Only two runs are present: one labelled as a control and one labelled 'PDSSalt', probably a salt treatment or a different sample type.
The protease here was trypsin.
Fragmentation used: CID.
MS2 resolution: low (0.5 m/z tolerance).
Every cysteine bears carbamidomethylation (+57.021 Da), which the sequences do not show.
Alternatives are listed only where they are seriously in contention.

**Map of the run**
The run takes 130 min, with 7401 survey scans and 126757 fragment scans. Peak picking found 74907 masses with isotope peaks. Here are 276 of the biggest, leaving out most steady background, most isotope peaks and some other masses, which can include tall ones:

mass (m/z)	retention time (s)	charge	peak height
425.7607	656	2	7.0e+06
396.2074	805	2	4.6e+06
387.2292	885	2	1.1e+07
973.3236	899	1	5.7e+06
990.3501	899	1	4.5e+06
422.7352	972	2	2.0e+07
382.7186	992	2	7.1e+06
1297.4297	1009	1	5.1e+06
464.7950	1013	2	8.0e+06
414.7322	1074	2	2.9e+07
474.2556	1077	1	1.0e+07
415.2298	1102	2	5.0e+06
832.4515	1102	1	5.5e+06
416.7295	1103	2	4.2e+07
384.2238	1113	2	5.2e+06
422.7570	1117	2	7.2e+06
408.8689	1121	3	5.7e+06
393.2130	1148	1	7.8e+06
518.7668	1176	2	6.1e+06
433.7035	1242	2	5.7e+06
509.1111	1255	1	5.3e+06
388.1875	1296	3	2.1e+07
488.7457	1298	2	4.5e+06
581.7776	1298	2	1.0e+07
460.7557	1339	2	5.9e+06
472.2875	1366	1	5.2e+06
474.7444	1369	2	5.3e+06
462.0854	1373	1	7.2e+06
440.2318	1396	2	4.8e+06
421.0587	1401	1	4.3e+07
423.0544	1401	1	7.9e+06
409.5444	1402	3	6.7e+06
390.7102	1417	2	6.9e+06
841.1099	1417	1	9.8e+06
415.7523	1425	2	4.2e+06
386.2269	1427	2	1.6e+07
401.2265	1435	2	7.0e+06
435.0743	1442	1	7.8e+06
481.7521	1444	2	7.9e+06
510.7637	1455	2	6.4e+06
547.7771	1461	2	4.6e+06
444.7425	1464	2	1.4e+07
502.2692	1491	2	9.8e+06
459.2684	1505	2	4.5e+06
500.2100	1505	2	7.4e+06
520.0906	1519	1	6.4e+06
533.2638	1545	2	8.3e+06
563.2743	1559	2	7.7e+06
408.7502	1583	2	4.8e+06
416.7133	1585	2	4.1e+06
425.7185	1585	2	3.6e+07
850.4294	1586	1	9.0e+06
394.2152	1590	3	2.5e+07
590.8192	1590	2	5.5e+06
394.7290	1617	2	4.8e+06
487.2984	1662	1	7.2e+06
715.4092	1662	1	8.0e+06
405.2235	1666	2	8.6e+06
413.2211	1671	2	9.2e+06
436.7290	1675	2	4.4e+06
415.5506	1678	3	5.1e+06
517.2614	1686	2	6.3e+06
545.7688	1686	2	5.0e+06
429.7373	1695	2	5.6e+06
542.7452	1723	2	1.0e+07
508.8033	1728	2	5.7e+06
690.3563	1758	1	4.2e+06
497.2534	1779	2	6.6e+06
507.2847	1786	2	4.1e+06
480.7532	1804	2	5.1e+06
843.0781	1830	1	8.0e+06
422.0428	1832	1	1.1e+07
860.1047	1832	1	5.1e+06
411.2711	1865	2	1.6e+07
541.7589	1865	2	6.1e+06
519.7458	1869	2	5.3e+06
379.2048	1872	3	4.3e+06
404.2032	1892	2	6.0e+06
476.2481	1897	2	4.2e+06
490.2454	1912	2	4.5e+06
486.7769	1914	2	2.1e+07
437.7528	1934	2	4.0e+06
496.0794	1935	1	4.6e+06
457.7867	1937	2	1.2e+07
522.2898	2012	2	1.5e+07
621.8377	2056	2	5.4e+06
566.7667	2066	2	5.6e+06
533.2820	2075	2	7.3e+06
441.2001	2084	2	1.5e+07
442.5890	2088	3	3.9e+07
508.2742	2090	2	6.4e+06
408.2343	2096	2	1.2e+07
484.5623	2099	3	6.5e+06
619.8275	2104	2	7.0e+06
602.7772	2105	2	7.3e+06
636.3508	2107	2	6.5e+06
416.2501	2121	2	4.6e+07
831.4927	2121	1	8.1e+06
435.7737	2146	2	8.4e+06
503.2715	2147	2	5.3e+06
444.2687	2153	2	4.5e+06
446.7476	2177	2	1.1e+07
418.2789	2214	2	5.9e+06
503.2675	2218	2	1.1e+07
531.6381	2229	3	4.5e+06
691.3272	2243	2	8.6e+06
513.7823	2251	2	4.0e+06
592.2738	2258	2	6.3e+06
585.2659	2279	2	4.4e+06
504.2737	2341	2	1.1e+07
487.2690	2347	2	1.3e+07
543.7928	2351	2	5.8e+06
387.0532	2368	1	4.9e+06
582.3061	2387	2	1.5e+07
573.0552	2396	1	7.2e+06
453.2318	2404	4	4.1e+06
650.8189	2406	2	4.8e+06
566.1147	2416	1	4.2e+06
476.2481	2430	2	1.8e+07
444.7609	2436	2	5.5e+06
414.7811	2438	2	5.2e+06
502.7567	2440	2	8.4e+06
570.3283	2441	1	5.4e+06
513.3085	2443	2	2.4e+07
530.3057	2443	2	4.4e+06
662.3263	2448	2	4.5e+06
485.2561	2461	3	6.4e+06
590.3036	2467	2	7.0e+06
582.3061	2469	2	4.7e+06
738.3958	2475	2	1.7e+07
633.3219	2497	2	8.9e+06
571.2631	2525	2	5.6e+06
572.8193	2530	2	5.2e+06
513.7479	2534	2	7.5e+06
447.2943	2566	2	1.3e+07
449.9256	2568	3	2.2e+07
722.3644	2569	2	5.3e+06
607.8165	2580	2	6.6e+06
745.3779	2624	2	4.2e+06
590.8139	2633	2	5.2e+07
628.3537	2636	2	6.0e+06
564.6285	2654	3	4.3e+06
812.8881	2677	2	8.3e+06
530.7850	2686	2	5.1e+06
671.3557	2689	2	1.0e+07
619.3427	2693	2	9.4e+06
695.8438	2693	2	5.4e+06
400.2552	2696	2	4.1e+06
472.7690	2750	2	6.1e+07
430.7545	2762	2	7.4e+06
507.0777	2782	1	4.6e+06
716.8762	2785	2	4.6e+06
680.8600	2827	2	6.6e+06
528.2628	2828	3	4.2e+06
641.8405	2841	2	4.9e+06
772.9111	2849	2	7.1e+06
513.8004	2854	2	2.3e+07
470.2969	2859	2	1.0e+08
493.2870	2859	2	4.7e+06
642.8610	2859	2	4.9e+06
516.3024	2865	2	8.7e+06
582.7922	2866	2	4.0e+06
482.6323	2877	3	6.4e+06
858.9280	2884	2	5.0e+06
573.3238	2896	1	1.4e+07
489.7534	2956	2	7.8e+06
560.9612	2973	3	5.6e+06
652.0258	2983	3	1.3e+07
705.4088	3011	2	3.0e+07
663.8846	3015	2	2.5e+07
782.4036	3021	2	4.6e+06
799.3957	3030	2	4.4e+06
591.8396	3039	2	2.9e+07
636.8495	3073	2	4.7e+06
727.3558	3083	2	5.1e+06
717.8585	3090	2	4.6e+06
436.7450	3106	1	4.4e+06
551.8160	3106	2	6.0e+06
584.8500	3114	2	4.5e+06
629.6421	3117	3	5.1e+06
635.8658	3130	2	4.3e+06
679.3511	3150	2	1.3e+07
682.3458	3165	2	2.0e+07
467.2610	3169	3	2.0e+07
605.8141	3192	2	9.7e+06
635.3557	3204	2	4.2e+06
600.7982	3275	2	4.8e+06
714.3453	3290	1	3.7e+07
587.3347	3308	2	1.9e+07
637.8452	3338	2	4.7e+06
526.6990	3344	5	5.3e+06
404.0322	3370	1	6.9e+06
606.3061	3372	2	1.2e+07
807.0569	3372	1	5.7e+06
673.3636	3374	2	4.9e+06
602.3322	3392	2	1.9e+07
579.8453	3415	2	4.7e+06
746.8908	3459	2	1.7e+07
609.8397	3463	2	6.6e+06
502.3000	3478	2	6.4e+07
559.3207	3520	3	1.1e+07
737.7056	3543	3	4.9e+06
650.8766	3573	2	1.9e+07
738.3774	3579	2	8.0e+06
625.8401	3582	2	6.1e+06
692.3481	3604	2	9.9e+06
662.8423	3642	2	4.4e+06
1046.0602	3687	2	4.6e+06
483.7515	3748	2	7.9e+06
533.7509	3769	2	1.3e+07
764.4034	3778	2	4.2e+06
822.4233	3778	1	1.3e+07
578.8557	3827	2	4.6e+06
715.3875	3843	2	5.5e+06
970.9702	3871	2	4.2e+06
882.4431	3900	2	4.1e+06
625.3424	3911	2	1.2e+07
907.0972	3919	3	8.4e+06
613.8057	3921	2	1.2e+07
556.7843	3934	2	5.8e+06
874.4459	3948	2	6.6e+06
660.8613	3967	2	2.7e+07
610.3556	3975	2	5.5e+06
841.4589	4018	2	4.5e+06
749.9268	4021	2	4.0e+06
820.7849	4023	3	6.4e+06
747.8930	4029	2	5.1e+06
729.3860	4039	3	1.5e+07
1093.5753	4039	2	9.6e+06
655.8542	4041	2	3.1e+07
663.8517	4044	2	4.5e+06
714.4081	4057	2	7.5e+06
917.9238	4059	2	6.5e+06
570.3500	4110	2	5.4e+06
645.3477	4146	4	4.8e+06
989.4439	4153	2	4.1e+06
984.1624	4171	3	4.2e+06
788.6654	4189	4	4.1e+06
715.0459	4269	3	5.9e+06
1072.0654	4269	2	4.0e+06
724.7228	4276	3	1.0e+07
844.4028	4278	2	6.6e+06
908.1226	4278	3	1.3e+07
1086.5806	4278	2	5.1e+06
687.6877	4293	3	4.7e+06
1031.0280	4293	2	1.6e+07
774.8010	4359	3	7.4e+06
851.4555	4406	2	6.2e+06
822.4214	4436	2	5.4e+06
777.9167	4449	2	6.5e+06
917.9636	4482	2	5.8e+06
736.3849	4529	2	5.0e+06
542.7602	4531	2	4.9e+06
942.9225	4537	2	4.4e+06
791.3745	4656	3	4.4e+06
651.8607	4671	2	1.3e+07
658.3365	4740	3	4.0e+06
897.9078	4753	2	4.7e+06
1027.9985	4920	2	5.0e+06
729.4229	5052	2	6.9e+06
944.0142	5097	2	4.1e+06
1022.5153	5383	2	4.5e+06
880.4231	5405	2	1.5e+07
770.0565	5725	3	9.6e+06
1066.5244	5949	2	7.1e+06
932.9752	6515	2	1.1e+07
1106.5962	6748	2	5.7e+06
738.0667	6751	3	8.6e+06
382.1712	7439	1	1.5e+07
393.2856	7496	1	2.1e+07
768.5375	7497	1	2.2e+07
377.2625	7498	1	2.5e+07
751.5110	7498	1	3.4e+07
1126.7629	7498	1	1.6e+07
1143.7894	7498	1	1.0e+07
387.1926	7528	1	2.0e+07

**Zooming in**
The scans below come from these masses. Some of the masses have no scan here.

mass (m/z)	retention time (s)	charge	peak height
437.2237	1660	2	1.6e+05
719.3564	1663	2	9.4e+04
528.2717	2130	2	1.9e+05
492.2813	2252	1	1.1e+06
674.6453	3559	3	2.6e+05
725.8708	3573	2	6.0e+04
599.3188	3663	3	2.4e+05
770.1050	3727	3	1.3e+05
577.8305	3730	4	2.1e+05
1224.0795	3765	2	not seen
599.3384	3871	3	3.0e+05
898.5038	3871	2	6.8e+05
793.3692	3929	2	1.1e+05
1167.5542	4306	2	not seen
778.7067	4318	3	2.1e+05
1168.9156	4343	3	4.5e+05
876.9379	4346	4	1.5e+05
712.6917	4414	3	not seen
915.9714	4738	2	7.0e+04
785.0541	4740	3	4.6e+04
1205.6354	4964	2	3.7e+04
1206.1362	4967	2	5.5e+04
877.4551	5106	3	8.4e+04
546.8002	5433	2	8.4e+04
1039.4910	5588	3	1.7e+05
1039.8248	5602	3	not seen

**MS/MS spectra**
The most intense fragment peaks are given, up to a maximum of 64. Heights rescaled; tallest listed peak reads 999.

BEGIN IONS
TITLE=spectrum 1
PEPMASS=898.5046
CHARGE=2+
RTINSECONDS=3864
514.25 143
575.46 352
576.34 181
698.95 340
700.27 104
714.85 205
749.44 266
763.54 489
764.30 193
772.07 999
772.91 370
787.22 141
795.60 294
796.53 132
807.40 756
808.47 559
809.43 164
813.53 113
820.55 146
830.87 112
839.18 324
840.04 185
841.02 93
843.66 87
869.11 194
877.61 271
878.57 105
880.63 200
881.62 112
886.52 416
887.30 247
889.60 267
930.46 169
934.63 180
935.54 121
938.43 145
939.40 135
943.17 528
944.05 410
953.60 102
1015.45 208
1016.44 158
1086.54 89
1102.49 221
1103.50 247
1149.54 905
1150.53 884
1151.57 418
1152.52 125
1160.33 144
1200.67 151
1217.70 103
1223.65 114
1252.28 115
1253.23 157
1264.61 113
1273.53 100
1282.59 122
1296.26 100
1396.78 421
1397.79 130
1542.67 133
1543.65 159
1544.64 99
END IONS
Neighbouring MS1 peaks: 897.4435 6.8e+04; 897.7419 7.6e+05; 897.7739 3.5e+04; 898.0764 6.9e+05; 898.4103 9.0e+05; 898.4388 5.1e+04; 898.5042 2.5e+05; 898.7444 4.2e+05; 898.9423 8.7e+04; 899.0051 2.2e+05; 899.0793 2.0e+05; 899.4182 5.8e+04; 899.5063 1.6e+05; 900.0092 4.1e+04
Best match: GGLATPVGGGVSSLNLQLR (fairly confident)
Peak assignments: 1396.78 is y14; 698.95 is y14^2+; 889.60 is parent-H2O^2+; 749.44 is b10-H2O or y15^2+; 930.46 is y8; 1200.67 is y12; 1397.79 is y14 isotope; 953.60 is b12; 1086.54 is y10; 843.66 is y7

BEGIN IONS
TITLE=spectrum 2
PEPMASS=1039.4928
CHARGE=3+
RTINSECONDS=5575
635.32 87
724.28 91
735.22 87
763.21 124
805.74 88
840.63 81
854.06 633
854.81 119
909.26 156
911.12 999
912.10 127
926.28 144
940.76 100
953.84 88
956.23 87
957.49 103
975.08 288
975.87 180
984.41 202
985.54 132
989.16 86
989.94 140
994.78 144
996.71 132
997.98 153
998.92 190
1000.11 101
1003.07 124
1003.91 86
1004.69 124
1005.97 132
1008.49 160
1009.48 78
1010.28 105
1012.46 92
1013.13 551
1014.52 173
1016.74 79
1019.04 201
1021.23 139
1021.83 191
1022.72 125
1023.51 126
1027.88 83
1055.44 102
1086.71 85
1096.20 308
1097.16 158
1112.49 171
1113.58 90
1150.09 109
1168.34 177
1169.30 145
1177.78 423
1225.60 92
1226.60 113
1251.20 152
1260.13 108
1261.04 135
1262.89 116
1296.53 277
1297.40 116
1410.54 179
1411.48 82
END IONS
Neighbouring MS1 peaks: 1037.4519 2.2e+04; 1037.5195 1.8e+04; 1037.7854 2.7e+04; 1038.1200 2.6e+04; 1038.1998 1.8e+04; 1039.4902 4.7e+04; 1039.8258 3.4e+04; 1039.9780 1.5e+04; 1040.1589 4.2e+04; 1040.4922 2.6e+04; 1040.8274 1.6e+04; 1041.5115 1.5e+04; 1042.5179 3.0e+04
Best match: ENADDAFYELQNPQQQIQSYVFDVVR (fairly confident)
Peak assignments: 911.12 is y15^2+; 854.06 is y14^2+; 1177.78 is y19^2+; 1096.20 is y18^2+; 975.08 is y16^2+; 1296.53 is b11; 984.41 is y8; 1410.54 is b12; 1168.34 is b10; 1112.49 is y9; 909.26 is b8-NH3; 1251.20 is y20^2+; 1169.30 is b10 isotope; 926.28 is b8; 985.54 is y8 isotope; 763.21 is b7; 1003.07 is b17^2+; 1297.40 is b11 isotope; 1225.60 is y10; 1113.58 is y9 isotope; 635.32 is y5; 735.22 is a7; 1411.48 is b12 isotope

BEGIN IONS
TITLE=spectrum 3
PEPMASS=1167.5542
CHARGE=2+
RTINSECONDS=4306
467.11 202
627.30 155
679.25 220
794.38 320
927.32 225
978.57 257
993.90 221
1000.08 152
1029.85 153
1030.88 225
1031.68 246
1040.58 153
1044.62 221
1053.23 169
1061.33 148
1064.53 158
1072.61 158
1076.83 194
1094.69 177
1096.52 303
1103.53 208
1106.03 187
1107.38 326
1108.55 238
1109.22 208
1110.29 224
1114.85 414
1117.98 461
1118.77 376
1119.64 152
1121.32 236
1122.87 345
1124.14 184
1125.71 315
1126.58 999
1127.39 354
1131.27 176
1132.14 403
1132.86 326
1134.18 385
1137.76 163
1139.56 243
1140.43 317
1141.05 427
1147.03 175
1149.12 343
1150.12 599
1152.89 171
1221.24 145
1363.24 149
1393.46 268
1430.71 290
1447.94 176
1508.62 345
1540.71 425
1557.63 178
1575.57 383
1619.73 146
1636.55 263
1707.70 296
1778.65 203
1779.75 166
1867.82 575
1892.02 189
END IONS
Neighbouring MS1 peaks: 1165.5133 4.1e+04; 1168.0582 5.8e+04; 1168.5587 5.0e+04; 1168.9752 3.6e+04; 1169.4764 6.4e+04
Best match: EAEILAAQDDGGGEALDLVYER (confident)
Peak assignments: 1867.82 is b19; 1540.71 is b16; 1508.62 is y14; 1107.38 is y9; 794.38 is y6; 1707.70 is y16; 1393.46 is y13; 1636.55 is y15; 978.57 is y8; 1108.55 is y9 isotope; 679.25 is y5; 1778.65 is y17; 467.11 is y3; 1892.02 is y18; 1779.75 is y17 isotope; 627.30 is b6; 1619.73 is y15-NH3

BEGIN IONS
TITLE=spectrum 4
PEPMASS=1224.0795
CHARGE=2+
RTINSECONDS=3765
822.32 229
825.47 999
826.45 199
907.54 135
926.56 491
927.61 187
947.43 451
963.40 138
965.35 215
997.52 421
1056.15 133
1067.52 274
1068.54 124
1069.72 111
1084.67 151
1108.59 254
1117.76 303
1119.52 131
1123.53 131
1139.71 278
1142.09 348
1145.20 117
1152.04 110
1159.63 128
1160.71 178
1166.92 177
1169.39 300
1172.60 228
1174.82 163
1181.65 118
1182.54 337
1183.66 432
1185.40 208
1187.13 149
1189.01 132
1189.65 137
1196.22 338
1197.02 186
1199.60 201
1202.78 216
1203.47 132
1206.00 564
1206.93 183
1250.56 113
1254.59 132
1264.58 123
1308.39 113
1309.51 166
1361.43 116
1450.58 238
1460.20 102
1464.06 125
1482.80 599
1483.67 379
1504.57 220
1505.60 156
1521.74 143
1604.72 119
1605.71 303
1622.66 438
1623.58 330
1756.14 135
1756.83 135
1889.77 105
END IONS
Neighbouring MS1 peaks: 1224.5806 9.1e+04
Best match: NVYADEGSEPMDAAATPAVQALAR (fairly confident)
Peak assignments: 825.47 is y8; 1482.80 is y15; 926.56 is y9; 947.43 is b9-H2O; 1622.66 is b16; 997.52 is y10; 1483.67 is y15 isotope; 1623.58 is b16 isotope; 1117.76 is y22^2+; 1139.71 is y12; 1450.58 is b14; 1504.57 is b15-NH3; 965.35 is b9; 826.45 is y8 isotope; 927.61 is y9 isotope; 1505.60 is b15-NH3 isotope; 1521.74 is b15; 1254.59 is y13; 1604.72 is b16-H2O; 1361.43 is b13-H2O; 1308.39 is b12; 1889.77 is b19

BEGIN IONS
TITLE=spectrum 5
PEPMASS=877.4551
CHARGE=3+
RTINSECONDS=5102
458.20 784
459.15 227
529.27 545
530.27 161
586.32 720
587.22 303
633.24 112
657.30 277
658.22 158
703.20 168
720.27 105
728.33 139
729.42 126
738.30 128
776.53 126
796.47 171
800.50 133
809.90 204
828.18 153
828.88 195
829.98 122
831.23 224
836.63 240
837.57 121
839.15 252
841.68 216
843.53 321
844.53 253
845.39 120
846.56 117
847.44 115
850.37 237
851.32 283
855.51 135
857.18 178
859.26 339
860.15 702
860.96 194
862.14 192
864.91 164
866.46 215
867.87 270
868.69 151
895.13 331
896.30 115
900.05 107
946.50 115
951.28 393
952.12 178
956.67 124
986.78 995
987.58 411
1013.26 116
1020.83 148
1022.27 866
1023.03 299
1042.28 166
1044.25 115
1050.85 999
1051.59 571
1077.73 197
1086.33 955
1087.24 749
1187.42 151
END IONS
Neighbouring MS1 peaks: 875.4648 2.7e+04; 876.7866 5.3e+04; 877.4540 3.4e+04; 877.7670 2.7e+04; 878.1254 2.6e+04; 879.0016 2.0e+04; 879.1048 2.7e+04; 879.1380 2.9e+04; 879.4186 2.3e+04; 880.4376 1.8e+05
Best match: SPVTTLCIGQAASMGSLLLAAGAPGER at M+2 (fairly confident)
Peak assignments: 1050.85 is b22^2+; 986.78 is b20^2+; 1086.33 is b23^2+; 1022.27 is b21^2+; 458.20 is y4; 586.32 is y6; 529.27 is y5; 951.28 is b19^2+; 587.22 is y6 isotope; 657.30 is y7; 850.37 is y18^2+; 459.15 is y4 isotope; 530.27 is y5 isotope; 658.22 is y7 isotope; 728.33 is y8

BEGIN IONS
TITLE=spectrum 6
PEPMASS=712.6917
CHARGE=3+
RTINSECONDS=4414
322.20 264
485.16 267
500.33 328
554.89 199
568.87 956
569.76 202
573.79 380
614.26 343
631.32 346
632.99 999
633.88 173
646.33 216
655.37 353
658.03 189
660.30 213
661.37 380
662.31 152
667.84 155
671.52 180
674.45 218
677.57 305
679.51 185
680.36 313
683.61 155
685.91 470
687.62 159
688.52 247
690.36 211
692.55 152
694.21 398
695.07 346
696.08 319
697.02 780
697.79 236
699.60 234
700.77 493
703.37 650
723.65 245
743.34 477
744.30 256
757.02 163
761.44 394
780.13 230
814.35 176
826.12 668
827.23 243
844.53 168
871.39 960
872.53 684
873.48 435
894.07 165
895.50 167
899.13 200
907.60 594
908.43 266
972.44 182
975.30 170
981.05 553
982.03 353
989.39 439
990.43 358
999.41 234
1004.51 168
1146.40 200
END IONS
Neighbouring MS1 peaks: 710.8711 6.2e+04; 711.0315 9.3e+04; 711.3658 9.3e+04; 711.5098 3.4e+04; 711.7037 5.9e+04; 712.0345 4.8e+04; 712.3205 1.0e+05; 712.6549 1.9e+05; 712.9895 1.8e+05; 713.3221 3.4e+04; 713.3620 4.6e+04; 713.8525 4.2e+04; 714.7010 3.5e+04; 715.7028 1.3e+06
Best match: GADFGELSPHVFAIADVAYR at M+1 (confident)
Peak assignments: 981.05 is b19^2+; 694.21 is y6; 631.32 is y11^2+; 680.36 is y12^2+; 723.65 is y13^2+; 780.13 is y14^2+; 690.36 is b7; 814.35 is b16^2+; 844.53 is y15^2+; 757.02 is b15^2+

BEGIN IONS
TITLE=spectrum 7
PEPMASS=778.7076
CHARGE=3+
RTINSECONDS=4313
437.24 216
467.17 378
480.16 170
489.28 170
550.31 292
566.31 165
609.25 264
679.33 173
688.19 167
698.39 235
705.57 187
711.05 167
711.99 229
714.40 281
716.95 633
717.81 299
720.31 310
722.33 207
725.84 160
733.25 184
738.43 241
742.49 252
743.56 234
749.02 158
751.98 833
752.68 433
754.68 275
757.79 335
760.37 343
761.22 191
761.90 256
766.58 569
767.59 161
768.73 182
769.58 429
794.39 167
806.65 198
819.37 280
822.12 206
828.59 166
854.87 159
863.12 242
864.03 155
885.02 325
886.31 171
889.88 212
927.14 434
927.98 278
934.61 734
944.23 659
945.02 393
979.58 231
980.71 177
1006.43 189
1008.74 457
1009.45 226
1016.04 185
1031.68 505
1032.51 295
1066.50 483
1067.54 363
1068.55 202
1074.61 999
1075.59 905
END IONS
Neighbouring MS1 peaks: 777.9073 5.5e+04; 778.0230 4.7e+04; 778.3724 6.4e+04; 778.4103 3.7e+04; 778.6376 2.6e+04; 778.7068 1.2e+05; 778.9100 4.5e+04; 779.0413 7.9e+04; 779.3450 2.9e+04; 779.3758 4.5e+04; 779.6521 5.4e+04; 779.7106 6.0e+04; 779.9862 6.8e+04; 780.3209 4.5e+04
The same neutral mass as scan 3, in a different charge state and at about the same time. Recurring here: scan 3's y3, y5 and y6.
Best match: EAEILAAQDDGGGEALDLVYER (fairly confident)
Peak assignments: 934.61 is b19^2+; 467.17 is y3; 885.02 is b18^2+; 714.40 is b15^2+; 819.37 is y15^2+ or b17-H2O^2+; 609.25 is b6-H2O; 698.39 is b7; 889.88 is y17^2+; 1016.04 is b20^2+; 679.33 is y5; 794.39 is y6; 828.59 is b17^2+; 566.31 is y4

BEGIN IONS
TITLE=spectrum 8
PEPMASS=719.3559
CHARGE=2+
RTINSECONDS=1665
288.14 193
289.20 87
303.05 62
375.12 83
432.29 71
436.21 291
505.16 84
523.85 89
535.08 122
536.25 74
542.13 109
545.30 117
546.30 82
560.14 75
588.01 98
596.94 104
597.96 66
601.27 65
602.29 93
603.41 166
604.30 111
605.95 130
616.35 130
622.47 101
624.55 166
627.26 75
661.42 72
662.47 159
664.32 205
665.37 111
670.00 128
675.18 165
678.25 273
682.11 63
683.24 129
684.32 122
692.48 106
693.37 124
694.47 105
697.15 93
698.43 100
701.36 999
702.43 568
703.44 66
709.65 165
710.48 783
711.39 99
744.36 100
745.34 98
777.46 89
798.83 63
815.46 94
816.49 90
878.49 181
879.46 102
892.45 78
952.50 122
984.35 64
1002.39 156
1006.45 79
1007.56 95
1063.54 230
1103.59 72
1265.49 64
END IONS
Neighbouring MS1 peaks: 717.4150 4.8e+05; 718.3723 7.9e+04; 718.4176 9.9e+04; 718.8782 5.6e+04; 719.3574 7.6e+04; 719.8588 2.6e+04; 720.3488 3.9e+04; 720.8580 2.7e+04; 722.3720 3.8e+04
Best match: ATDSGQTLEVTSTK (confident)
Peak assignments: 710.48 is parent-H2O^2+; 436.21 is y4; 1063.54 is y10; 664.32 is y6; 288.14 is b3; 878.49 is y8; 1002.39 is b10; 665.37 is y6 isotope; 542.13 is b6-H2O; 879.46 is y8 isotope; 777.46 is y7; 375.12 is b4; 1006.45 is y9; 560.14 is b6; 1103.59 is b11; 661.42 is b7; 432.29 is b5; 984.35 is b10-H2O; 1265.49 is y12

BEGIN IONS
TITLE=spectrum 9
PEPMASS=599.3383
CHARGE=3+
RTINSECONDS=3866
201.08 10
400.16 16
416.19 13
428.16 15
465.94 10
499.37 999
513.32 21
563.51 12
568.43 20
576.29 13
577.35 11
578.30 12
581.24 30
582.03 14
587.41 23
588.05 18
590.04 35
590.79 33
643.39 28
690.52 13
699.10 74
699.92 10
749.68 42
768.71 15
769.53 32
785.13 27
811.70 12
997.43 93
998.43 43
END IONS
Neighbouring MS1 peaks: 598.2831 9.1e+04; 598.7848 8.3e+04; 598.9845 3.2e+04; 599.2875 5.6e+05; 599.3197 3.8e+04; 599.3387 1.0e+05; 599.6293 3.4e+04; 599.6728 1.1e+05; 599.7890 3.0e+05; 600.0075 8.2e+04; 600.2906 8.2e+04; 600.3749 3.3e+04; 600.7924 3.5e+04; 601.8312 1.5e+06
Best match: GGLATPVGGGVSSLNLQLR (fairly confident)
Peak assignments: 699.10 is y14^2+; 749.68 is y15^2+; 643.39 is y5; 785.13 is y16^2+

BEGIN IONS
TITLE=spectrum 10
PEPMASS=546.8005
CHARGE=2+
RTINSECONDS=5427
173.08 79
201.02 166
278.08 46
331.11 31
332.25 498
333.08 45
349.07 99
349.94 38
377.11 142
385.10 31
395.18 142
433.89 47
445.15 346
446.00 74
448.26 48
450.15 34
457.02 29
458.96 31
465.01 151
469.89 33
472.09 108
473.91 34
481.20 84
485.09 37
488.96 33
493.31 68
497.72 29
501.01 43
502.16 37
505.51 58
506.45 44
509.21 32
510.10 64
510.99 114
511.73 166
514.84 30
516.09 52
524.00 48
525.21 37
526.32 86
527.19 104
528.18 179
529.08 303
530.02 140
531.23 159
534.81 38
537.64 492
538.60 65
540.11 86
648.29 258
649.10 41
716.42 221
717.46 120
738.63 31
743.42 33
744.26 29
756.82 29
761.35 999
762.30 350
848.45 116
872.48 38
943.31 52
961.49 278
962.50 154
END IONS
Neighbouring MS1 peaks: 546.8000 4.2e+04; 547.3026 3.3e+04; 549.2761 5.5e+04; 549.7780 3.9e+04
Best match: GYGVGDVISLL (confident)
Peak assignments: 761.35 is b8; 332.25 is y3; 537.64 is parent-H2O^2+; 762.30 is b8 isotope; 445.15 is y4; 961.49 is b10; 648.29 is b7; 716.42 is y7; 531.23 is b6-H2O; 962.50 is b10 isotope; 377.11 is b4; 717.46 is y7 isotope; 848.45 is b9; 526.32 is y5-H2O; 446.00 is y4 isotope; 278.08 is b3; 649.10 is b7 isotope; 872.48 is y9; 743.42 is b8-H2O

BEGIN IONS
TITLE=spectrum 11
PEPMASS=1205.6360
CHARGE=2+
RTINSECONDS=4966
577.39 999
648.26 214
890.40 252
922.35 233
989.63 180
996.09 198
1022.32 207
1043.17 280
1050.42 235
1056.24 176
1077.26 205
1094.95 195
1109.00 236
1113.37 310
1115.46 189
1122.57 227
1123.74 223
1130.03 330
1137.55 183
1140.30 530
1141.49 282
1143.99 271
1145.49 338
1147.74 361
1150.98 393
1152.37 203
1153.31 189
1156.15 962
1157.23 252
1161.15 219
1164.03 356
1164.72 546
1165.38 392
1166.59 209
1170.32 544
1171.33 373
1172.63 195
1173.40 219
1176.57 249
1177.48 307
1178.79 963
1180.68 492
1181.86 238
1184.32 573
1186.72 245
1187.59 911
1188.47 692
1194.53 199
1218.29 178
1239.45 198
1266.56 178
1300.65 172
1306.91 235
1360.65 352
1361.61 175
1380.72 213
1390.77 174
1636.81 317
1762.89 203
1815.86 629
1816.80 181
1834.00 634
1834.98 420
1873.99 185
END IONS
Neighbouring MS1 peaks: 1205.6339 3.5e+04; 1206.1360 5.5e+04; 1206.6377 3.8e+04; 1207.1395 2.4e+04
Best match: VGGFIAETFQGVGGTVELAPGYLK (fairly confident)
Peak assignments: 577.39 is y5; 1156.15 is y23^2+; 1834.00 is b19; 1834.98 is b19 isotope; 1147.74 is y11; 1360.65 is y14; 890.40 is y8; 1186.72 is y12-H2O; 1050.42 is b10; 922.35 is b9; 648.26 is y6; 1762.89 is b18; 989.63 is y9; 1361.61 is y14 isotope

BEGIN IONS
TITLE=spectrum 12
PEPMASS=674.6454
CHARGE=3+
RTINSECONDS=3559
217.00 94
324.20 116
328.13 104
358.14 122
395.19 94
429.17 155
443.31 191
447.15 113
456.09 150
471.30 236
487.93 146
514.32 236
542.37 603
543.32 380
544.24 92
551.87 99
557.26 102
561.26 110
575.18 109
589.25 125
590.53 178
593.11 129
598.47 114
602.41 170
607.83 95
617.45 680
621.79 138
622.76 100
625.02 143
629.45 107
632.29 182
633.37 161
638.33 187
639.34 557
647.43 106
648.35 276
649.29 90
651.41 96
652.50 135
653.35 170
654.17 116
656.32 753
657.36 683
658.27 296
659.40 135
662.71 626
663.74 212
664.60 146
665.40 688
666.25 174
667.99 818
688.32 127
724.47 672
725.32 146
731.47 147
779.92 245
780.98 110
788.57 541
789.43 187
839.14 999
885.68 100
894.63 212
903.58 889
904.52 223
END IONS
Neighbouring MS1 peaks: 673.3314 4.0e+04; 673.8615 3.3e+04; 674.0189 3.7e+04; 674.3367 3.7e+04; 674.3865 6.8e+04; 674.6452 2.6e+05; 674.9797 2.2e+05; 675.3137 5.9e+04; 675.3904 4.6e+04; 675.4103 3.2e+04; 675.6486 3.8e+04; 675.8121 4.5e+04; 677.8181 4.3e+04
Best match: TDETQITMQHFESAIDR (confident)
Peak assignments: 839.14 is y14^2+; 903.58 is y15^2+; 667.99 is y11^2+; 617.45 is y10^2+; 724.47 is y12^2+; 788.57 is y13^2+; 429.17 is b4-H2O; 731.47 is b12^2+; 487.93 is y8^2+; 688.32 is b6; 447.15 is b4; 561.26 is y5; 575.18 is b5; 328.13 is b3-H2O; 557.26 is b5-H2O; 551.87 is y9^2+; 217.00 is b2

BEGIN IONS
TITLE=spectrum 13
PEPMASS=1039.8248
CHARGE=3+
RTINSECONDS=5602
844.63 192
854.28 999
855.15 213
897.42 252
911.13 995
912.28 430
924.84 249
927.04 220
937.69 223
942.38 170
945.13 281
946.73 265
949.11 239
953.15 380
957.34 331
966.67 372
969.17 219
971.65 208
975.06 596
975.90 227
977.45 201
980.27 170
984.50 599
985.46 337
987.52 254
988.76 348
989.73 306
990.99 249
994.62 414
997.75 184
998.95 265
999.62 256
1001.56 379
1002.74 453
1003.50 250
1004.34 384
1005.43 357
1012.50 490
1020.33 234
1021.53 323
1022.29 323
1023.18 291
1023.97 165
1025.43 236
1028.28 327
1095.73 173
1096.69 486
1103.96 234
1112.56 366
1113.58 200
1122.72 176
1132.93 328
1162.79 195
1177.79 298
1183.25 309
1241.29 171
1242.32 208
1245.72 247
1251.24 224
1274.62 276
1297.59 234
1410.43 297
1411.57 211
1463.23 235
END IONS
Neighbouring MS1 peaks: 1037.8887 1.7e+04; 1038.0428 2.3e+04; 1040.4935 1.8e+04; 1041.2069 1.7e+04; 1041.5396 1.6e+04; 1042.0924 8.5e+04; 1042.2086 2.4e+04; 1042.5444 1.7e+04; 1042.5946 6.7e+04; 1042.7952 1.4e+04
Best match: ENADDAFYELQNPQQQIQSYVFDVVR at M+1 (fairly confident)
Peak assignments: 854.28 is y14^2+; 911.13 is y15^2+; 984.50 is y8; 975.06 is y16^2+; 1112.56 is y9; 985.46 is y8 isotope; 1183.25 is b20-H2O^2+; 1177.79 is y19^2+; 1410.43 is b12; 946.73 is b16^2+; 897.42 is y7; 1251.24 is y20^2+; 1411.57 is b12 isotope; 1113.58 is y9 isotope

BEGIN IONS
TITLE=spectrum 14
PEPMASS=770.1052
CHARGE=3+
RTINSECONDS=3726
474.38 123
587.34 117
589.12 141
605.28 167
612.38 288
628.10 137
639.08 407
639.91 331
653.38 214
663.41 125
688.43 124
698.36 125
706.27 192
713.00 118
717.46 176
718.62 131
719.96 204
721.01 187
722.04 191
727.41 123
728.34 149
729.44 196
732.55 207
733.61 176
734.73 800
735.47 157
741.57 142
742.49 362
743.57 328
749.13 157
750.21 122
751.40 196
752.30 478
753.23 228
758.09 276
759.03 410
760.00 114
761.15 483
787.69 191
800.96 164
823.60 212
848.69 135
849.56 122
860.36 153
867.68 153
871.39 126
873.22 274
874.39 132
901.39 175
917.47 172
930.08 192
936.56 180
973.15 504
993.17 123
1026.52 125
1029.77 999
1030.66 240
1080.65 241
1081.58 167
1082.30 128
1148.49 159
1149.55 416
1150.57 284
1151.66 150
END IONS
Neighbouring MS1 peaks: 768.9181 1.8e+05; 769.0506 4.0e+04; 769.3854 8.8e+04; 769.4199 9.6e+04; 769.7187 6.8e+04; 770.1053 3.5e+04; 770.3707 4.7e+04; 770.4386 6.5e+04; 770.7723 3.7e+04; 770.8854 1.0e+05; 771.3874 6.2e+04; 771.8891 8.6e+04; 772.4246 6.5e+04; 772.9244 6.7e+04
Best match: IHLSLVANPSHLEAVDPVVIGK (tentative); alternatively LHLSLVANPSHLEAVDPVVIGK (tentative)
Peak assignments under the best match: 1029.77 is y20^2+; 973.15 is y19^2+; 639.08 is y12^2+; 612.38 is y6; 873.22 is y17^2+; 823.60 is y16^2+; 1026.52 is y10; 663.41 is b6; 727.41 is y7

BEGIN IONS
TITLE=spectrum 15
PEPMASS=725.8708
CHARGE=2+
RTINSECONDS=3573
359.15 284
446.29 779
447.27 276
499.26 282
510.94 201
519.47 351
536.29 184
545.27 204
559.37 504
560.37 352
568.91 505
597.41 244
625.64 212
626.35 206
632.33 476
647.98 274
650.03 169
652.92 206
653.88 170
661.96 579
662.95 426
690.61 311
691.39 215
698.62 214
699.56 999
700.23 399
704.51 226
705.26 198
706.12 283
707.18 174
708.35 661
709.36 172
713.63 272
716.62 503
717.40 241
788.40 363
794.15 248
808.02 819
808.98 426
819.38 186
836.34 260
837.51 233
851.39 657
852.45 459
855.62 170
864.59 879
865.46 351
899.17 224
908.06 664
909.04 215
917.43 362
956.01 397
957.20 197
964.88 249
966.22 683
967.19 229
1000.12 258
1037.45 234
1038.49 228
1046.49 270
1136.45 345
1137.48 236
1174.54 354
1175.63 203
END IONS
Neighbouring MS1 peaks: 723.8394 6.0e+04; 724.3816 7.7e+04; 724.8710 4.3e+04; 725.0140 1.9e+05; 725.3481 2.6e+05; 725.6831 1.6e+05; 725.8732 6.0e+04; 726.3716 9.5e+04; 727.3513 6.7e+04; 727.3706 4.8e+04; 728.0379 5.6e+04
Best match: LYGAEEGVSWIAR (confident)
Peak assignments: 559.37 is y10^2+; 716.62 is parent-H2O^2+; 632.33 is y5; 788.40 is y7; 917.43 is y8; 1174.54 is y11; 359.15 is y3; 1046.49 is y9; 545.27 is y4; 1175.63 is y11 isotope; 819.38 is b8

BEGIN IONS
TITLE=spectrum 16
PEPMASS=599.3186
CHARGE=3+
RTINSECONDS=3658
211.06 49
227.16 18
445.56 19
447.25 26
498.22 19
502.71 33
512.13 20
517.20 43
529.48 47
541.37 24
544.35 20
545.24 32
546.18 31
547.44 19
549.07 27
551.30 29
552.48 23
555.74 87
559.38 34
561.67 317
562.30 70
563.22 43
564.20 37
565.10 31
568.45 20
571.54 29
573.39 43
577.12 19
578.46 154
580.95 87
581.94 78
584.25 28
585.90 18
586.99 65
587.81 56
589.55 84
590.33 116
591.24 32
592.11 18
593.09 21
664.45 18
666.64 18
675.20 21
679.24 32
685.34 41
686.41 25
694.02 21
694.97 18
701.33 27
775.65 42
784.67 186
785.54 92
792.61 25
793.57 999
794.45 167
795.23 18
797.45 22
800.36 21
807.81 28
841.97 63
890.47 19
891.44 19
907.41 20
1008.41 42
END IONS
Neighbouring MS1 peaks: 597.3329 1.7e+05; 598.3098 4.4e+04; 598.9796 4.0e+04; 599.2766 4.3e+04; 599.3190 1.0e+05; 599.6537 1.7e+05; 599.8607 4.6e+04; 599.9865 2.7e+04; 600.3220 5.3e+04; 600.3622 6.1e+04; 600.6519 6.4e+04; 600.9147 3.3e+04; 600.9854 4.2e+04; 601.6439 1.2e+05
Best match: LPPVMHITDLTMVNSK (confident)
Peak assignments: 793.57 is y14^2+; 561.67 is y10^2+ or y15^3+; 784.67 is y14-H2O^2+ or y14-NH3^2+; 578.46 is y5; 555.74 is y15-H2O^3+; 841.97 is y15^2+; 211.06 is b2; 1008.41 is y9; 559.38 is b10^2+; 502.71 is b9^2+; 679.24 is y6; 447.25 is y4; 907.41 is y8

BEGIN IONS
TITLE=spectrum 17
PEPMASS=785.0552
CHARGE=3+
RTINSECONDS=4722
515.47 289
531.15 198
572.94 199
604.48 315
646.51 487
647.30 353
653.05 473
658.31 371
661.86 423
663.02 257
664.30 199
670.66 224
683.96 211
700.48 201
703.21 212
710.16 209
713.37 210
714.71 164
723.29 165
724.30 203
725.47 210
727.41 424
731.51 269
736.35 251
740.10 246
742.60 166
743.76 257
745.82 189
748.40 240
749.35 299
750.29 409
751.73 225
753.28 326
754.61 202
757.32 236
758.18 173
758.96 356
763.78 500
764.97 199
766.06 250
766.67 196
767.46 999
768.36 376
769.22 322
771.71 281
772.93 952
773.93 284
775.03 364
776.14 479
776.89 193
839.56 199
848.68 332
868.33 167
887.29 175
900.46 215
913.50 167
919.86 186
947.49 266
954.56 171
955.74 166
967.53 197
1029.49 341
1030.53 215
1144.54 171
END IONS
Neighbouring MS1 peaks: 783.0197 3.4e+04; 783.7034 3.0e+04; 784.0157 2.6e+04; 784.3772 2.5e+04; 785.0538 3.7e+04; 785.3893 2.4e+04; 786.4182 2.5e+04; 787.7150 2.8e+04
Best match: GHPWWPGEIFDPSNASELALK at M+2 (confident)
Peak assignments: 767.46 is y14^2+; 646.51 is y12^2+; 661.86 is b11^2+; 1029.49 is y10; 604.48 is b10^2+; 515.47 is y10^2+; 731.51 is y7; 947.49 is b8; 703.21 is y13^2+; 572.94 is y11^2+; 664.30 is b5; 1144.54 is y11; 954.56 is b17^2+

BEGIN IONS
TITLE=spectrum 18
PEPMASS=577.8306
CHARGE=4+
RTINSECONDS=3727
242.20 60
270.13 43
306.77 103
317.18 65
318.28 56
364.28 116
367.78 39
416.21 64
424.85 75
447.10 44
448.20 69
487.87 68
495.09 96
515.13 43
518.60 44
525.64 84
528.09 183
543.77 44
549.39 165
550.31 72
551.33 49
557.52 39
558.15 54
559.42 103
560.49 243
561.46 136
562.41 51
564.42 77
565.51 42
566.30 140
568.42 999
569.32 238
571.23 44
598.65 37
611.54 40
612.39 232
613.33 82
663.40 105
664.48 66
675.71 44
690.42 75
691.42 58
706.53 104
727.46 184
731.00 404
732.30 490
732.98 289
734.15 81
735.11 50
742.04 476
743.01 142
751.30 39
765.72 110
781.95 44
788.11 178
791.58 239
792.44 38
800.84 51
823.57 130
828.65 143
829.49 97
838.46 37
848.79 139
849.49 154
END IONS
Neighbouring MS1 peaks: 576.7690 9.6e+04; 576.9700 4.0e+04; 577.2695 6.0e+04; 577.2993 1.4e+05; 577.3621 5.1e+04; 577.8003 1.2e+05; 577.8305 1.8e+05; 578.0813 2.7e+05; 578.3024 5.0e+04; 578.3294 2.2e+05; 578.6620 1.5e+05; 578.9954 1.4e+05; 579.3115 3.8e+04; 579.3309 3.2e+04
Best match: IHLSLVANPSHLEAVDPVVIGK (tentative); alternatively LHLSLVANPSHLEAVDPVVIGK (tentative)
Peak assignments under the best match: 742.04 is b14^2+; 731.00 is y14^2+; 791.58 is b15^2+; 612.39 is y6; 727.46 is y7; 788.11 is y15^2+; 549.39 is y16^3+; 823.57 is y16^2+; 364.28 is b3; 663.40 is b6; 706.53 is b13^2+ or a7; 306.77 is y6^2+; 613.33 is y6 isotope; 564.42 is b5; 317.18 is y3; 416.21 is y4; 367.78 is b7^2+

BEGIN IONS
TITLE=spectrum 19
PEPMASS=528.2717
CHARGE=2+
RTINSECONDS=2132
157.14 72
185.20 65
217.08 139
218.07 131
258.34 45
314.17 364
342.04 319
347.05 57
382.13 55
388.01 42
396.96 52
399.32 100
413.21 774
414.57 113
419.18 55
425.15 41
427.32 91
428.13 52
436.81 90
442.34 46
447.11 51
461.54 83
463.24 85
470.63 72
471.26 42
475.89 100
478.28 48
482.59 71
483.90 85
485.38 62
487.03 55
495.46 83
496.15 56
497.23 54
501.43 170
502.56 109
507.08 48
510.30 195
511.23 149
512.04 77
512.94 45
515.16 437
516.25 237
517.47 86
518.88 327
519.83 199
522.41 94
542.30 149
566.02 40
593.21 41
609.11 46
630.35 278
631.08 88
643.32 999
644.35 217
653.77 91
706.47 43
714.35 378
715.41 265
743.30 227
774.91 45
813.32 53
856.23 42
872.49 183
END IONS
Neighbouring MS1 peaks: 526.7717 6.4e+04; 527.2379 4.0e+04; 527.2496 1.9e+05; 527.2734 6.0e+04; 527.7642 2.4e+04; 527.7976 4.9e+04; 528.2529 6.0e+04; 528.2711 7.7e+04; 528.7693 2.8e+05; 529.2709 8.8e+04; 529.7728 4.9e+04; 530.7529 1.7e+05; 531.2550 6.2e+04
Best match: (ac)-AEVAPVDQGK (fairly confident)
Peak assignments: 643.32 is y6; 413.21 is b4; 714.35 is y7; 314.17 is a3; 518.88 is parent-H2O^2+; 342.04 is b3; 644.35 is y6 isotope; 510.30 is b5; 447.11 is y4; 706.47 is b7-H2O

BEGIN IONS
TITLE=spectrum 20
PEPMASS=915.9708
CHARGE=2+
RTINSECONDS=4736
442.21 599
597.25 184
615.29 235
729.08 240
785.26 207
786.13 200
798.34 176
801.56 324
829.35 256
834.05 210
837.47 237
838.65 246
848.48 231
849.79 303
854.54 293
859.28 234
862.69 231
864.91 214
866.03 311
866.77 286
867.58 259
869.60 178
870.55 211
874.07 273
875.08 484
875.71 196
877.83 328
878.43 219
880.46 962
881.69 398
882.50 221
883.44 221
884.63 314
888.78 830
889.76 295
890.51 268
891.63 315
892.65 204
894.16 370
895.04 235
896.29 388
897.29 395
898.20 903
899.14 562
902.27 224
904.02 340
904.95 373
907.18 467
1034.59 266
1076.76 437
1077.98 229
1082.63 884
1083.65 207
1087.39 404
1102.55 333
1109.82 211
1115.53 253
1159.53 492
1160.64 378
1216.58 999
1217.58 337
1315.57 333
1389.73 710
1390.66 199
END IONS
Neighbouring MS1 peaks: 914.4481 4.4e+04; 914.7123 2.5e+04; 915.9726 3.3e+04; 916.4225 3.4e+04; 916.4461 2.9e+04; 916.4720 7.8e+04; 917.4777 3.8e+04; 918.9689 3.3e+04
Best match: DSTVLVGGPYWDVPLGR (fairly confident)
Peak assignments: 1216.58 is y11; 1389.73 is b13; 442.21 is y4; 1159.53 is y10; 907.18 is parent-H2O^2+; 1160.64 is y10 isotope; 1217.58 is y11 isotope; 1315.57 is y12; 1102.55 is y9; 615.29 is b6; 1390.66 is b13 isotope; 597.25 is b6-H2O

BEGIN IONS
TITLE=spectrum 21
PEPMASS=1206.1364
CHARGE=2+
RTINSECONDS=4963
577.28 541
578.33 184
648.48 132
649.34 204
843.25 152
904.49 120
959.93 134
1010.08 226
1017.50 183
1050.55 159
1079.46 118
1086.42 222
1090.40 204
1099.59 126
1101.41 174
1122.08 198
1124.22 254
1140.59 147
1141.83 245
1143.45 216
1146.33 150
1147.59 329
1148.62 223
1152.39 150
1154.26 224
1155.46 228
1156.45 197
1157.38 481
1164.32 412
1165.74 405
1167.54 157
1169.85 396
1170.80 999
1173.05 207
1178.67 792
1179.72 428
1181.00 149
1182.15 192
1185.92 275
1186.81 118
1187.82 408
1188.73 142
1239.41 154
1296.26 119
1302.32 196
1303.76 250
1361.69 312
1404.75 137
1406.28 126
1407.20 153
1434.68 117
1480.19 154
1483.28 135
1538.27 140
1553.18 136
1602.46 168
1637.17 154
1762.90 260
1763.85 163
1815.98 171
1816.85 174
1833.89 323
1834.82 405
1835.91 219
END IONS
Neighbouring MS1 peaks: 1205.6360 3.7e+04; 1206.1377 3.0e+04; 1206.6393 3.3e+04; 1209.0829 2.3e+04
Best match: VGGFIAETFQGVGGTVELAPGYLK at M+1 (fairly confident)
Peak assignments: 577.28 is y5; 1834.82 is b19 isotope; 1147.59 is y11; 1833.89 is b19; 1762.90 is b18; 1303.76 is y13; 1148.62 is y11 isotope; 578.33 is y5 isotope; 1815.98 is b19-H2O; 1763.85 is b18 isotope; 1050.55 is b10; 648.48 is y6; 904.49 is b9-H2O; 1079.46 is a11

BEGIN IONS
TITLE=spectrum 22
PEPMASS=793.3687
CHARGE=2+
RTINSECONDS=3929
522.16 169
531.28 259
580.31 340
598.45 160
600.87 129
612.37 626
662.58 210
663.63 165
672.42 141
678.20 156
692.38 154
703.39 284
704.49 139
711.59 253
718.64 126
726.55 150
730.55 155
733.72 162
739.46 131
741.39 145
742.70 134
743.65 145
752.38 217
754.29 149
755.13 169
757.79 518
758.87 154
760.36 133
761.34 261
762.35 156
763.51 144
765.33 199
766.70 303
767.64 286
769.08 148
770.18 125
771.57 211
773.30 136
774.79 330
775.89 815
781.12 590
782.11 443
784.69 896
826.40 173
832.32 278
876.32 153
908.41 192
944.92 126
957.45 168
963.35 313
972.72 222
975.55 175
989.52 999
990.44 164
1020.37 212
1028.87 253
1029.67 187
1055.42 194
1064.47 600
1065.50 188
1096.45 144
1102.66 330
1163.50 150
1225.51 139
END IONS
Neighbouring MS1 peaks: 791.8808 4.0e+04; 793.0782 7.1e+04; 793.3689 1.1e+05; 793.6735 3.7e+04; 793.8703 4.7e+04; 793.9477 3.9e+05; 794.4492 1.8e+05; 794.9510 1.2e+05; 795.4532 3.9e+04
Best match: GFAFVTMENVEDAR (confident)
Peak assignments: 784.69 is parent-H2O^2+; 1064.47 is y9; 963.35 is y8; 703.39 is y6; 832.32 is y7; 1065.50 is y9 isotope; 522.16 is b5; 1163.50 is y10; 754.29 is b7; 1096.45 is b10; 1225.51 is b11; 704.49 is y6 isotope

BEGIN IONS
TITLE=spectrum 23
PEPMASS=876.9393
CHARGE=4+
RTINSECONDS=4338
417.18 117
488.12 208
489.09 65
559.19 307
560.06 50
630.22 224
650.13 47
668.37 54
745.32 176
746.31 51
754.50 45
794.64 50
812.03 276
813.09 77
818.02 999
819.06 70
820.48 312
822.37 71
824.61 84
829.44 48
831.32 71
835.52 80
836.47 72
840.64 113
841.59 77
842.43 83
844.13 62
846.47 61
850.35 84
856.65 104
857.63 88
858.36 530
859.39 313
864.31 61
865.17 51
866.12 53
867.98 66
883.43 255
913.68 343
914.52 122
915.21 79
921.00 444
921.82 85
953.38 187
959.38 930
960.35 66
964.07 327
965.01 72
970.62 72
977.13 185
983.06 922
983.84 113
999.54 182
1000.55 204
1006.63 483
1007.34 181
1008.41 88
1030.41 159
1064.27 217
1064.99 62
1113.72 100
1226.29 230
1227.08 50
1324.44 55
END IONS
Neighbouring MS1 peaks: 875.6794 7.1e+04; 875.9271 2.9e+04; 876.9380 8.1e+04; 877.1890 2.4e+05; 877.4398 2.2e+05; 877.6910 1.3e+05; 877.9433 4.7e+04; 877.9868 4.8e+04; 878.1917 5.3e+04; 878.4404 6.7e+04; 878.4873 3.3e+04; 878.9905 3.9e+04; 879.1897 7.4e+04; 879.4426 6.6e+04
Best match: (ac)-STDAAAADIPVPQVEATADPVAETTAAAAAGDAKPAK (fairly confident)
Peak assignments: 818.02 is y26^3+; 959.38 is y30^3+; 983.06 is y31^3+; 858.36 is b9; 1006.63 is y32^3+; 921.00 is y29^3+; 913.68 is y20^2+; 964.07 is y21^2+; 859.39 is b9 isotope; 820.48 is y18^2+; 559.19 is b6; 883.43 is y28^3+; 1226.29 is y26^2+; 630.22 is b7; 1064.27 is y23^2+; 488.12 is b5; 999.54 is y22^2+; 745.32 is b8; 1030.41 is y33^3+; 417.18 is b4; 1113.72 is y24^2+; 970.62 is y11; 489.09 is b5 isotope; 1324.44 is y28^2+; 668.37 is y7-H2O; 746.31 is b8 isotope; 560.06 is b6 isotope

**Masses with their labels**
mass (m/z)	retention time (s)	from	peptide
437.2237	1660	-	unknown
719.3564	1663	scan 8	ATDSGQTLEVTSTK
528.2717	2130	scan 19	(ac)-AEVAPVDQGK
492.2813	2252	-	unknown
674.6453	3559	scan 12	TDETQITMQHFESAIDR
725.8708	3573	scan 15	LYGAEEGVSWIAR
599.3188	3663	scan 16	LPPVMHITDLTMVNSK
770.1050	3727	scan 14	IHLSLVANPSHLEAVDPVVIGK (I or L uncertain)
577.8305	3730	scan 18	IHLSLVANPSHLEAVDPVVIGK (I or L uncertain)
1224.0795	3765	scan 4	NVYADEGSEPMDAAATPAVQALAR
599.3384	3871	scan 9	GGLATPVGGGVSSLNLQLR
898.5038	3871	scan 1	GGLATPVGGGVSSLNLQLR
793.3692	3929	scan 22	GFAFVTMENVEDAR
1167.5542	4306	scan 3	EAEILAAQDDGGGEALDLVYER
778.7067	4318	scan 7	EAEILAAQDDGGGEALDLVYER
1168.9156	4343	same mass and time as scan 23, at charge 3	(ac)-STDAAAADIPVPQVEATADPVAETTAAAAAGDAKPAK
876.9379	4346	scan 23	(ac)-STDAAAADIPVPQVEATADPVAETTAAAAAGDAKPAK
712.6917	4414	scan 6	GADFGELSPHVFAIADVAYR at M+1
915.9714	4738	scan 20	DSTVLVGGPYWDVPLGR
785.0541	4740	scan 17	GHPWWPGEIFDPSNASELALK at M+2
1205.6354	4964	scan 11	VGGFIAETFQGVGGTVELAPGYLK
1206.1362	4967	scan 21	VGGFIAETFQGVGGTVELAPGYLK at M+1
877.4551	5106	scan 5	SPVTTLCIGQAASMGSLLLAAGAPGER at M+2
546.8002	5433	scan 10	GYGVGDVISLL
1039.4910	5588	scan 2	ENADDAFYELQNPQQQIQSYVFDVVR
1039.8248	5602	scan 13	ENADDAFYELQNPQQQIQSYVFDVVR at M+1